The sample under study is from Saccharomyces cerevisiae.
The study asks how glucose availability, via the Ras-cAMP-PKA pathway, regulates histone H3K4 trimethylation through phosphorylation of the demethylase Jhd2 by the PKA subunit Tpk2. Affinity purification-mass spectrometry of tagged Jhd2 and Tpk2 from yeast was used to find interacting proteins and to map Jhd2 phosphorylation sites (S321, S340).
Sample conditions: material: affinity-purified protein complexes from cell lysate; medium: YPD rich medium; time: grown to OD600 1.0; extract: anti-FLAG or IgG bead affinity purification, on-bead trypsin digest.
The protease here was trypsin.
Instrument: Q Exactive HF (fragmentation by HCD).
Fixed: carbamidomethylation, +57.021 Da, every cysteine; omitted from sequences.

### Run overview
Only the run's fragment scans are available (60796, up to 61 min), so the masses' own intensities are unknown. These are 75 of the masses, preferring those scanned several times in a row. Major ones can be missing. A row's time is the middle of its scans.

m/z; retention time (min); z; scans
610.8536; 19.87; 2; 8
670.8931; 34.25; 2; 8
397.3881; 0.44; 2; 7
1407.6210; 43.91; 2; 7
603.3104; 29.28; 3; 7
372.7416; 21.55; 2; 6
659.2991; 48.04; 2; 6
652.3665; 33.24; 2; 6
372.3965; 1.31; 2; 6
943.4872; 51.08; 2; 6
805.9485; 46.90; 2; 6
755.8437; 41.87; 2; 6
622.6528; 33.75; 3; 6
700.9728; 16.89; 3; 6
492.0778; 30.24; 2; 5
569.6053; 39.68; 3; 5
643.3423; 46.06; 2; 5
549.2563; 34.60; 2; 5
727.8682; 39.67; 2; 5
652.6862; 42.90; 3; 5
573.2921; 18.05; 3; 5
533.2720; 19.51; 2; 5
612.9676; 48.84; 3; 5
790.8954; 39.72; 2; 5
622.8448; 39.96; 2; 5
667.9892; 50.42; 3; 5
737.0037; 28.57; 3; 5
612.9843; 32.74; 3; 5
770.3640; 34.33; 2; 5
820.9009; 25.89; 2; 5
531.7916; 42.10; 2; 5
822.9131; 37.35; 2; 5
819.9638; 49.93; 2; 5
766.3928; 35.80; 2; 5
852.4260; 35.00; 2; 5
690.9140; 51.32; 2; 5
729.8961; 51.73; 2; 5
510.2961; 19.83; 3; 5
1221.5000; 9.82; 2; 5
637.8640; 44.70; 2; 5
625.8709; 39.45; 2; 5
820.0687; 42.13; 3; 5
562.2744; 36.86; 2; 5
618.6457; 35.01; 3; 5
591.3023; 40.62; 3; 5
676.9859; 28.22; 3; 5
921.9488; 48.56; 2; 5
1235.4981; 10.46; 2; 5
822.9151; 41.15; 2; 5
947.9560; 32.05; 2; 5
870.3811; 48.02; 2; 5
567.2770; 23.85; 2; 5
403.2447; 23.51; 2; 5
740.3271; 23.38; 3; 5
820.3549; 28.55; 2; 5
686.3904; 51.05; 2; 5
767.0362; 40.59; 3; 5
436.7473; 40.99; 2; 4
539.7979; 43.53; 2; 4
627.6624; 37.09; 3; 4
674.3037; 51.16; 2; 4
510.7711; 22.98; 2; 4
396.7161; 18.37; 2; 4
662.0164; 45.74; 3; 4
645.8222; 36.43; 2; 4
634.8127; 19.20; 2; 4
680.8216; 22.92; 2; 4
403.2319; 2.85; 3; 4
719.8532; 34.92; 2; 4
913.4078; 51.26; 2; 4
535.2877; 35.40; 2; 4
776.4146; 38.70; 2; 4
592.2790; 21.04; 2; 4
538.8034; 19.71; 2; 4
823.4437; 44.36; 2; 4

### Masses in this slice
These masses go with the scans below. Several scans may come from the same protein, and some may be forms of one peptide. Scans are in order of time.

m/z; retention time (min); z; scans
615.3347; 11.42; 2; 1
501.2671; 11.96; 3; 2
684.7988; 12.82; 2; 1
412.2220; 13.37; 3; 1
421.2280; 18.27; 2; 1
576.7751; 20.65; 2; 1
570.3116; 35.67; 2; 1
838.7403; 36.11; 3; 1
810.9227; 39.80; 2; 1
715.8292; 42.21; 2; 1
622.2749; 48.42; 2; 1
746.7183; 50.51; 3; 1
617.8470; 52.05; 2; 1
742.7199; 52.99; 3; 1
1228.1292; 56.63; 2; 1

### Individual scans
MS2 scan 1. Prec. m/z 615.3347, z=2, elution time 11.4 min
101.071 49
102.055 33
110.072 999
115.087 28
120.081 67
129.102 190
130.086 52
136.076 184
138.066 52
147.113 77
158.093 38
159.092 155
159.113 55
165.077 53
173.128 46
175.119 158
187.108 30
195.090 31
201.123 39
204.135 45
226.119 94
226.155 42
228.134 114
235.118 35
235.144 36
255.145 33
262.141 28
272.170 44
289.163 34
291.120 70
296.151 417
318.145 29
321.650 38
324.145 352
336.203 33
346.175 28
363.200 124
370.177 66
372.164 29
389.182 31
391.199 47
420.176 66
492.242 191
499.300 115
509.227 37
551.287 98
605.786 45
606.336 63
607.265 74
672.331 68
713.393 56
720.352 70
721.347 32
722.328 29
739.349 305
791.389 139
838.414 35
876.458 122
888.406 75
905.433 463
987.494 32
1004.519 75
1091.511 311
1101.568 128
Likeliest peptide: KPQYVDNIPR
How sure: 0.99
Protein: Translation initiation factor RLI1 (RLI1, Q03195)
Peak annotations: [(175.119, "y1"), (272.170, "y2"), (499.300, "y4"), (713.393, "y6"), (876.458, "y7"), (1004.519, "y8"), (1101.568, "y9"), (551.287, "y9²⁺"), (226.155, "b2"), (158.093, "y1-NH3"), (255.145, "y2-NH3"), (987.494, "y8-NH3"), (336.203, "b3-H2O"), (606.336, "precursor-H2O²⁺"), (101.071, "imm Q"), (136.076, "imm Y")]

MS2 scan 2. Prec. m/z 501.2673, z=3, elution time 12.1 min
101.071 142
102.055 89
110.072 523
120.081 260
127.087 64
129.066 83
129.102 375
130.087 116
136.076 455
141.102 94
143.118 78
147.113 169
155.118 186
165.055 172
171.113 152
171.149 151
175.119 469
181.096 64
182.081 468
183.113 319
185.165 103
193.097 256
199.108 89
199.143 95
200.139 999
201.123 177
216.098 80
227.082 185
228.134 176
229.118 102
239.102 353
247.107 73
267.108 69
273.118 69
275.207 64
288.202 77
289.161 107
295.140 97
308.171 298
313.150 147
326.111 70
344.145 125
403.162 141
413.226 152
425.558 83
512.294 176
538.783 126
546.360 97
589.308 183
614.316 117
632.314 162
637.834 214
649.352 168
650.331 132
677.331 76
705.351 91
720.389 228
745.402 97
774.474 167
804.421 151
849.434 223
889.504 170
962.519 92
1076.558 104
Likeliest peptide: NLPTNLEAHVTHR
How sure: 0.99
Protein: Translation initiation factor RLI1 (RLI1, Q03195)
Peak annotations: [(175.119, "y1"), (413.226, "y3"), (512.294, "y4"), (649.352, "y5"), (720.389, "y6"), (849.434, "y7"), (962.519, "y8"), (1076.558, "y9"), (538.783, "y9²⁺"), (589.308, "y10²⁺"), (637.834, "y11²⁺"), (425.558, "y11³⁺"), (228.134, "b2"), (200.139, "a2"), (295.140, "int PTN-H2O"), (308.171, "int AHV"), (313.150, "int PTN"), (102.055, "imm E"), (110.072, "imm H")]

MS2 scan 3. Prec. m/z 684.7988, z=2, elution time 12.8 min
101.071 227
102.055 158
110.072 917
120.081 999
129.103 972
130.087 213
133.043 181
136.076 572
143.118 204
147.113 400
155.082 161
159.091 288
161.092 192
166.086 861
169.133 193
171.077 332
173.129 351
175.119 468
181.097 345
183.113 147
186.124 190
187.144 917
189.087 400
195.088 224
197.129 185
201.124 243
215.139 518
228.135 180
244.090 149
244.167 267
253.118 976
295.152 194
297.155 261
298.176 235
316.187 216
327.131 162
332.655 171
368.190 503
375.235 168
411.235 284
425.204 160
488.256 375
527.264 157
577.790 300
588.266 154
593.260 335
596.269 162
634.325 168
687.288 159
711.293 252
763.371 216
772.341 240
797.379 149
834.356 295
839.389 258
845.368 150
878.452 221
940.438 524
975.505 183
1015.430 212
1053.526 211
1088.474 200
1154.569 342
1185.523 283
Likeliest peptide: FNCLFCNHEK
How sure: 0.90
Protein: Transcription elongation factor 1 (ELF1, P36053)
Peak annotations: [(147.113, "y1"), (527.264, "y4"), (687.288, "y5"), (834.356, "y6"), (129.103, "y1-H2O"), (130.087, "y1-NH3"), (102.055, "imm E"), (110.072, "imm H"), (120.081, "imm F"), (133.043, "imm C(cam)")]

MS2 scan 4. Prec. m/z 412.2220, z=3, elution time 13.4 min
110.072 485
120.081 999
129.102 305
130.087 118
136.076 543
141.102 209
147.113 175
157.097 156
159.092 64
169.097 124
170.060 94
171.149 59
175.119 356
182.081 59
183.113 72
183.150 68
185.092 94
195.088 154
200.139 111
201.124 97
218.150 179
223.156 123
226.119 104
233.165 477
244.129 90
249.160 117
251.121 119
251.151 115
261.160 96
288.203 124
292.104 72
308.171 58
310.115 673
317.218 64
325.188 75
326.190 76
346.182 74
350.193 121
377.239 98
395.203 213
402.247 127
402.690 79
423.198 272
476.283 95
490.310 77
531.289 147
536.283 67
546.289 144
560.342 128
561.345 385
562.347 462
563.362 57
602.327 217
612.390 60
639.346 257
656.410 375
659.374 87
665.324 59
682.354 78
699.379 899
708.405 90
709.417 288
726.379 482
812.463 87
Likeliest peptide: LDGHIPAENLR
How sure: 0.99
Protein: Translation initiation factor RLI1 (RLI1, Q03195)
Peak annotations: [(175.119, "y1"), (288.203, "y2"), (402.247, "y3"), (531.289, "y4"), (602.327, "y5"), (699.379, "y6"), (350.193, "y6²⁺"), (812.463, "y7"), (423.198, "b4"), (536.283, "b5"), (682.354, "y6-NH3"), (201.124, "a2"), (395.203, "a4"), (308.171, "int GHI"), (310.115, "int DGH"), (110.072, "imm H")]

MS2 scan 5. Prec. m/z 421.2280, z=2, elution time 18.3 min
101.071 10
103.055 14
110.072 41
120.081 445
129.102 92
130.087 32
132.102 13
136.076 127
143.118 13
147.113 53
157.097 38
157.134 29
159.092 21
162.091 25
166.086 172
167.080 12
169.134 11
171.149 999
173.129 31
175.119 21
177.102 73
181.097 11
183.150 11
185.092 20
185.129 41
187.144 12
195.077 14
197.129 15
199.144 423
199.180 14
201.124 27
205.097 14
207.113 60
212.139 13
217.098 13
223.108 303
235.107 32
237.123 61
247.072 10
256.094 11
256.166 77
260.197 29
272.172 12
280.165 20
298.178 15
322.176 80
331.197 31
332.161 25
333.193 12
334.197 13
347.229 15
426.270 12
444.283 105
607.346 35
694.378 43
Likeliest peptide: FSYPSLK
How sure: 0.98
Protein: Translation initiation factor RLI1 (RLI1, Q03195)
Peak annotations: [(147.113, "y1"), (260.197, "y2"), (347.229, "y3"), (444.283, "y4"), (607.346, "y5"), (694.378, "y6"), (235.107, "b2"), (129.102, "y1-H2O"), (130.087, "y1-NH3"), (426.270, "y4-H2O"), (217.098, "b2-H2O"), (207.113, "a2"), (280.165, "int PSL-H2O"), (298.178, "int PSL"), (120.081, "imm F"), (136.076, "imm Y")]

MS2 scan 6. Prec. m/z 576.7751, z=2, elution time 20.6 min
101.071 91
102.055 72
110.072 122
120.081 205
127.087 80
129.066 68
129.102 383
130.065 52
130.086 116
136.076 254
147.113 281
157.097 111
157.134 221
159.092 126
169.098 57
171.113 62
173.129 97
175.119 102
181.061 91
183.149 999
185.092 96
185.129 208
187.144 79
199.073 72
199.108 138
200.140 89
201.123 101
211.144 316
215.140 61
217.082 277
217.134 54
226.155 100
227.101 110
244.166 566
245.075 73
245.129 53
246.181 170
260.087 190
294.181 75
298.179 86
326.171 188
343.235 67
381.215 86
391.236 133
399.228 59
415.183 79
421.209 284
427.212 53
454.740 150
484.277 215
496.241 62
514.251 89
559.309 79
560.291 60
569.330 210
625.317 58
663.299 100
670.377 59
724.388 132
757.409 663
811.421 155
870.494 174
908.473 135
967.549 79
Likeliest peptide: DEPSSYLDVK
How sure: 0.99
Protein: Translation initiation factor RLI1 (RLI1, Q03195)
Peak annotations: [(147.113, "y1"), (246.181, "y2"), (724.388, "y6"), (811.421, "y7"), (908.473, "y8"), (454.740, "y8²⁺"), (245.075, "b2"), (129.102, "y1-H2O"), (130.086, "y1-NH3"), (217.082, "a2"), (102.055, "imm E"), (136.076, "imm Y")]

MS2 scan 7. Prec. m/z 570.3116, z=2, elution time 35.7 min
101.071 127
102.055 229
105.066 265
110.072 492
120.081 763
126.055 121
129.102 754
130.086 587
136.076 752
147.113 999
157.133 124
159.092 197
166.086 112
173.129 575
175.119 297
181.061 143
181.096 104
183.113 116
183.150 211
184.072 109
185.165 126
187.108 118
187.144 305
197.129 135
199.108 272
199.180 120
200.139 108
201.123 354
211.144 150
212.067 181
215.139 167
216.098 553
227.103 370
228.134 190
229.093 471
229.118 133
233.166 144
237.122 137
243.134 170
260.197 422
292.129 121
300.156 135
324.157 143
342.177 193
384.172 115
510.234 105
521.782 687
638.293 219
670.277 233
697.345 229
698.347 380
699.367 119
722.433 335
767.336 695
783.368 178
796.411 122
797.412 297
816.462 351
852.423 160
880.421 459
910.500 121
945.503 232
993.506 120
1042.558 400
Likeliest peptide: PPEWQEIIK
How sure: 0.90
Protein: Translation initiation factor RLI1 (RLI1, Q03195)
Peak annotations: [(147.113, "y1"), (260.197, "y2"), (816.462, "y6"), (945.503, "y7"), (1042.558, "y8"), (521.782, "y8²⁺"), (324.157, "b3"), (510.234, "b4"), (638.293, "b5"), (767.336, "b6"), (880.421, "b7"), (993.506, "b8"), (129.102, "y1-H2O"), (130.086, "y1-NH3"), (852.423, "a7"), (783.368, "int PEWQEI"), (101.071, "imm Q"), (102.055, "imm E"), (159.092, "imm W")]

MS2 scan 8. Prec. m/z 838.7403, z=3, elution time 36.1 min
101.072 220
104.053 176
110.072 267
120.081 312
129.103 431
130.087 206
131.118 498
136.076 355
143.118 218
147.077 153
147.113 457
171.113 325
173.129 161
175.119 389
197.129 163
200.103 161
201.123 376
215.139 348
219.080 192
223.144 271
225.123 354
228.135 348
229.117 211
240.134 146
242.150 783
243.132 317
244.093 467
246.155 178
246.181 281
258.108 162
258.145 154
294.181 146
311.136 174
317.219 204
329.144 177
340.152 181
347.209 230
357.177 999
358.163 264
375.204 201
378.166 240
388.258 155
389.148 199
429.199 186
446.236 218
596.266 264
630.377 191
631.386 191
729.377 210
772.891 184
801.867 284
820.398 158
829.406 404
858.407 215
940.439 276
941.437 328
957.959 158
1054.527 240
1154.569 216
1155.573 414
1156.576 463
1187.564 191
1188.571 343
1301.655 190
Likeliest peptide: IQDIEAQLGQCYNDKDYAAAVK selected as M+1
How sure: 0.90
Protein: J-type co-chaperone JAC1, mitochondrial (JAC1, P53193)
Peak annotations: [(147.113, "y1"), (246.181, "y2"), (317.219, "y3"), (388.258, "y4"), (801.867, "y14²⁺"), (858.407, "y15²⁺"), (957.959, "y17²⁺"), (242.150, "b2"), (357.177, "b3"), (129.103, "y1-H2O"), (130.087, "y1-NH3"), (225.123, "b2-NH3"), (340.152, "b3-NH3"), (311.136, "int EAQ-H2O"), (329.144, "int EAQ"), (358.163, "int DIE"), (429.199, "int DIEA"), (101.072, "imm Q"), (136.076, "imm Y")]

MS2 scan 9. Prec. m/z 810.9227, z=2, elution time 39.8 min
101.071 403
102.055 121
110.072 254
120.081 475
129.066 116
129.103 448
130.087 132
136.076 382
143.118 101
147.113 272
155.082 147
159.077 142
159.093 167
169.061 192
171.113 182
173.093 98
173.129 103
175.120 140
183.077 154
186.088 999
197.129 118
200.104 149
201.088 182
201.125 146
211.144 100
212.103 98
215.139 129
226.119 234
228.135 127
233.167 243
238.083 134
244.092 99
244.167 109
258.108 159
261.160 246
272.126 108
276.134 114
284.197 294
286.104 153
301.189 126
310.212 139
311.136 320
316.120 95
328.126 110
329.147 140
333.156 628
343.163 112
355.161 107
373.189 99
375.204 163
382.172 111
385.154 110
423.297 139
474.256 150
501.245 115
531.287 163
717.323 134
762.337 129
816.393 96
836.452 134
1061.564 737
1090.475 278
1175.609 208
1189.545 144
Likeliest peptide: GQFLNPQFQTDVVK
How sure: 0.90
Protein: Translation initiation factor RLI1 (RLI1, Q03195)
Peak annotations: [(147.113, "y1"), (836.452, "y7"), (1061.564, "y9"), (531.287, "y9²⁺"), (1175.609, "y10"), (186.088, "b2"), (333.156, "b3"), (129.103, "y1-H2O"), (130.087, "y1-NH3"), (169.061, "b2-NH3"), (373.189, "int PQF"), (375.204, "int FLN"), (501.245, "int PQFQ"), (717.323, "int PQFQTD"), (101.071, "imm Q"), (120.081, "imm F")]

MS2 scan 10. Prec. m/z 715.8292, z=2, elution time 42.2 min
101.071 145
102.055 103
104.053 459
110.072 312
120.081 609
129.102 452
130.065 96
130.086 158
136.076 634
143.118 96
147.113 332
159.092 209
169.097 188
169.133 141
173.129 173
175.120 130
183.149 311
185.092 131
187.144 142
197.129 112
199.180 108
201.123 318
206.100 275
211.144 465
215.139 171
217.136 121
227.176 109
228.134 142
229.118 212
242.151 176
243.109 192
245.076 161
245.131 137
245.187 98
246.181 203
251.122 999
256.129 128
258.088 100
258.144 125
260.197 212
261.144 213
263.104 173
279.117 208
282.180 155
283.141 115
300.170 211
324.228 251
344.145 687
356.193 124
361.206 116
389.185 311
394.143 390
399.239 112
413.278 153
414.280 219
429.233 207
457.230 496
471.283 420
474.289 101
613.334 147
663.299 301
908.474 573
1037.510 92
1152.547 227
Relative to scan 6, this peptide measures about 278.11 Da heavier. Shared peaks include that scan's y1, y2 and y8.
Likeliest peptide: MFDEPSSYLDVK
How sure: 0.99
Protein: Translation initiation factor RLI1 (RLI1, Q03195)
Peak annotations: [(147.113, "y1"), (246.181, "y2"), (361.206, "y3"), (474.289, "y4"), (908.474, "y8"), (1037.510, "y9"), (1152.547, "y10"), (279.117, "b2"), (394.143, "b3"), (129.102, "y1-H2O"), (130.086, "y1-NH3"), (251.122, "a2"), (663.299, "int PSSYLD"), (102.055, "imm E"), (104.053, "imm M"), (120.081, "imm F"), (136.076, "imm Y")]

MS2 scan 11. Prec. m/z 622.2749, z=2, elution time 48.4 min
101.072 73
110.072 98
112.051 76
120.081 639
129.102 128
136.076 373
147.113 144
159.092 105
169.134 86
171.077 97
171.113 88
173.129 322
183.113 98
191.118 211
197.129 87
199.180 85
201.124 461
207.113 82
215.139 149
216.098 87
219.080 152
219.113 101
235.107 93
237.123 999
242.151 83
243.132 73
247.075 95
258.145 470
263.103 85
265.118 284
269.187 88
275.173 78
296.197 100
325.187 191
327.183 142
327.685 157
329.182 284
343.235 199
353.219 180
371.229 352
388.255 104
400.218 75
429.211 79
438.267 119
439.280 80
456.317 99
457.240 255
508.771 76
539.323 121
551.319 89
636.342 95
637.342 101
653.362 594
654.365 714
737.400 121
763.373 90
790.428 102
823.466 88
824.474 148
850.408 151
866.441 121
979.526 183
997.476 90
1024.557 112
Likeliest peptide: DMFSSAMEVAR
How sure: 0.40
Also possible: none of these 0.60
Protein: Ribosome biogenesis protein BMS1 (BMS1, Q08965), if the peptide is right
Peak annotations: [(763.373, "y7"), (850.408, "y8"), (997.476, "y9"), (247.075, "b2"), (457.240, "y4-NH3"), (219.080, "a2"), (120.081, "imm F")]

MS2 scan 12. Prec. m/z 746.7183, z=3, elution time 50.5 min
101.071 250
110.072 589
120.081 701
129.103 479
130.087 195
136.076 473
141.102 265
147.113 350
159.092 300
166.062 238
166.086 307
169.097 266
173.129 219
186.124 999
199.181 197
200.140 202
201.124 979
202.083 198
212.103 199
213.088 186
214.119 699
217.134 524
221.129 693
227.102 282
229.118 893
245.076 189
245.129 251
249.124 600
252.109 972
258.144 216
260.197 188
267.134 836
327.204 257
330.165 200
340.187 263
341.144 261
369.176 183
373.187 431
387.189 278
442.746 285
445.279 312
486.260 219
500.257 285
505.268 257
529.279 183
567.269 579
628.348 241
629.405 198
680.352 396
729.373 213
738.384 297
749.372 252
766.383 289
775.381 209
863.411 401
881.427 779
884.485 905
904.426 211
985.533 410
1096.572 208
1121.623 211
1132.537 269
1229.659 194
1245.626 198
Likeliest peptide: HNPAFISNPFQTPDQVANLK
How sure: 0.90
Protein: Nucleolar complex protein 4 (NOC4, Q06512)
Peak annotations: [(147.113, "y1"), (260.197, "y2"), (445.279, "y4"), (884.485, "y8"), (442.746, "y8²⁺"), (985.533, "y9"), (252.109, "b2"), (567.269, "b5"), (680.352, "b6"), (881.427, "b8"), (129.103, "y1-H2O"), (130.087, "y1-NH3"), (1096.572, "y10-NH3"), (749.372, "b7-H2O"), (863.411, "b8-H2O"), (341.144, "int PDQ"), (373.187, "int PFQ"), (101.071, "imm Q"), (110.072, "imm H"), (120.081, "imm F")]

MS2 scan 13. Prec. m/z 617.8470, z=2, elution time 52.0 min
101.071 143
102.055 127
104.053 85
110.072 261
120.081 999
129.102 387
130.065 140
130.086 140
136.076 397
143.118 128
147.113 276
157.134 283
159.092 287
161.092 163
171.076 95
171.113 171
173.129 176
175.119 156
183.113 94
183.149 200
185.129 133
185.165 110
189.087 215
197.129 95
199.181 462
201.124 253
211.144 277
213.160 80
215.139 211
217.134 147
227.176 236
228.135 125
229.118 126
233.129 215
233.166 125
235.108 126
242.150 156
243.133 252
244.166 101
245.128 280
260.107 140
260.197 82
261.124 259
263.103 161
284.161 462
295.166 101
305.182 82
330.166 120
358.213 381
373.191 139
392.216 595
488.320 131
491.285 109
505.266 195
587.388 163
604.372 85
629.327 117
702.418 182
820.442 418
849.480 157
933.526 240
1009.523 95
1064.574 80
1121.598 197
Likeliest peptide: TSLLSELVSTGK
How sure: 0.99
Protein: Protein BCH2 (BCH2, P36122)
Peak annotations: [(147.113, "y1"), (305.182, "y3"), (392.216, "y4"), (491.285, "y5"), (604.372, "y6"), (820.442, "y8"), (933.526, "y9"), (189.087, "b2"), (129.102, "y1-H2O"), (130.086, "y1-NH3"), (171.076, "b2-H2O"), (284.161, "b3-H2O"), (161.092, "a2"), (330.166, "int LSE"), (102.055, "imm E")]

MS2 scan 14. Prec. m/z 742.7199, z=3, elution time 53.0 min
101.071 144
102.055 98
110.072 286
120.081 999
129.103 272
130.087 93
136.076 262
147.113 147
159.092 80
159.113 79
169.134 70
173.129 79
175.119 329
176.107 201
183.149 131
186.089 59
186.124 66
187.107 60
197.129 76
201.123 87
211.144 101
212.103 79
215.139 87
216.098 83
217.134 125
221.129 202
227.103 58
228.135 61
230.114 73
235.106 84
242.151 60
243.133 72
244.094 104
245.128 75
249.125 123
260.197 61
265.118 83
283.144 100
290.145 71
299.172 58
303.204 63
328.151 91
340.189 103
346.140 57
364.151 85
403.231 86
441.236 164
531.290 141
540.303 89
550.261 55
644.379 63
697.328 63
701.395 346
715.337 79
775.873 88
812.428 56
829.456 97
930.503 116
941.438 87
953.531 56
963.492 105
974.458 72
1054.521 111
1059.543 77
Likeliest peptide: FTDLTHPELIETQGLQIDR
How sure: 0.99
Protein: Ribosome biogenesis protein BMS1 (BMS1, Q08965)
Peak annotations: [(175.119, "y1"), (290.145, "y2"), (403.231, "y3"), (531.290, "y4"), (644.379, "y5"), (701.395, "y6"), (829.456, "y7"), (930.503, "y8"), (1059.543, "y9"), (249.125, "b2"), (364.151, "b3"), (715.337, "b6"), (941.438, "b8"), (1054.521, "b9"), (812.428, "y7-NH3"), (346.140, "b3-H2O"), (697.328, "b6-H2O"), (221.129, "a2"), (186.089, "int QG"), (197.129, "int LT-H2O"), (212.103, "int TQ-H2O"), (215.139, "int LT"), (227.103, "int PE"), (230.114, "int TQ"), (242.151, "int LQ"), (243.133, "int EL"), (299.172, "int QGL"), (340.189, "int PEL"), (101.071, "imm Q"), (102.055, "imm E"), (110.072, "imm H"), (120.081, "imm F")]

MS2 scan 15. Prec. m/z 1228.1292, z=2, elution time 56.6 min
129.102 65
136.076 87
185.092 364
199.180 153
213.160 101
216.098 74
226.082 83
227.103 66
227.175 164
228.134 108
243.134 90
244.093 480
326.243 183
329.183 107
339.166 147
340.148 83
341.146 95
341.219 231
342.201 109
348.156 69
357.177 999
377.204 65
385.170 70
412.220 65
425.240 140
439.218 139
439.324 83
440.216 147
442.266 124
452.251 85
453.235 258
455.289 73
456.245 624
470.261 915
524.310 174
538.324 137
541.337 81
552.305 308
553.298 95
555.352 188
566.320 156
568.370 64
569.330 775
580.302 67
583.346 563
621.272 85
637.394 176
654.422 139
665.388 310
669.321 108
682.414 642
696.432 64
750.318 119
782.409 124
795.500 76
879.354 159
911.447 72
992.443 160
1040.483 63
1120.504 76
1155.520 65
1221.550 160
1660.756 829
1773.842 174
Likeliest peptide: LINELVIPENVTQLEEDETEK
How sure: 0.99
Protein: Nucleolar complex protein 4 (NOC4, Q06512)
Peak annotations: [(377.204, "y3"), (621.272, "y5"), (750.318, "y6"), (879.354, "y7"), (992.443, "y8"), (1120.504, "y9"), (1221.550, "y10"), (1660.756, "y14"), (1773.842, "y15"), (227.175, "b2"), (341.219, "b3"), (470.261, "b4"), (583.346, "b5"), (682.414, "b6"), (795.500, "b7"), (129.102, "y1-H2O"), (452.251, "b4-H2O"), (453.235, "b4-NH3"), (566.320, "b5-NH3"), (665.388, "b6-NH3"), (199.180, "a2"), (442.266, "a4"), (555.352, "a5"), (654.422, "a6"), (213.160, "int LV"), (216.098, "int NE-CO"), (226.082, "int NE-H2O"), (227.103, "int PE"), (228.134, "int IN"), (243.134, "int EL"), (244.093, "int NE"), (326.243, "int LVI"), (329.183, "int VTQ"), (339.166, "int INE-H2O"), (341.146, "int PEN"), (342.201, "int ELV"), (357.177, "int INE"), (440.216, "int PENV"), (455.289, "int ELVI"), (456.245, "int NELV"), (669.321, "int PENVTQ")]

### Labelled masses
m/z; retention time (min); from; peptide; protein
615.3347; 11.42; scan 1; KPQYVDNIPR; RLI1
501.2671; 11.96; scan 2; NLPTNLEAHVTHR; RLI1
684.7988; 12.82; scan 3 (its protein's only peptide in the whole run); FNCLFCNHEK; ELF1 (rests on one peptide)
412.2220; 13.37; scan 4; LDGHIPAENLR; RLI1
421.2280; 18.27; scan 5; FSYPSLK; RLI1
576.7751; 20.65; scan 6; DEPSSYLDVK; RLI1
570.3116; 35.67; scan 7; PPEWQEIIK; RLI1
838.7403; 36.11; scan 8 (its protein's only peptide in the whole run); IQDIEAQLGQCYNDKDYAAAVK selected as M+1; JAC1 (rests on one peptide)
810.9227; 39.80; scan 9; GQFLNPQFQTDVVK; RLI1
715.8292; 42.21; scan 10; MFDEPSSYLDVK; RLI1
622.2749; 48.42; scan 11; DMFSSAMEVAR (only a guess); BMS1, if the peptide is right
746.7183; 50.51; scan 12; HNPAFISNPFQTPDQVANLK; NOC4
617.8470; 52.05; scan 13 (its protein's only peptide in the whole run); TSLLSELVSTGK; BCH2 (rests on one peptide)
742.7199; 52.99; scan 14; FTDLTHPELIETQGLQIDR; BMS1
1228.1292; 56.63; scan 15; LINELVIPENVTQLEEDETEK; NOC4

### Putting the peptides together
- Scans 1, 2, 4, 5, 6, 7, 9 and 10: 8 peptides of Translation initiation factor RLI1 (RLI1, Q03195). These scans cover residues 74-86, 137-145, 169-178, 244-255, 318-328, 354-360 and 440-453 of its 608 residues.
- Scans 12 and 15: 2 peptides of Nucleolar complex protein 4 (NOC4, Q06512). These scans cover residues 30-50 and 417-436 of its 552 residues.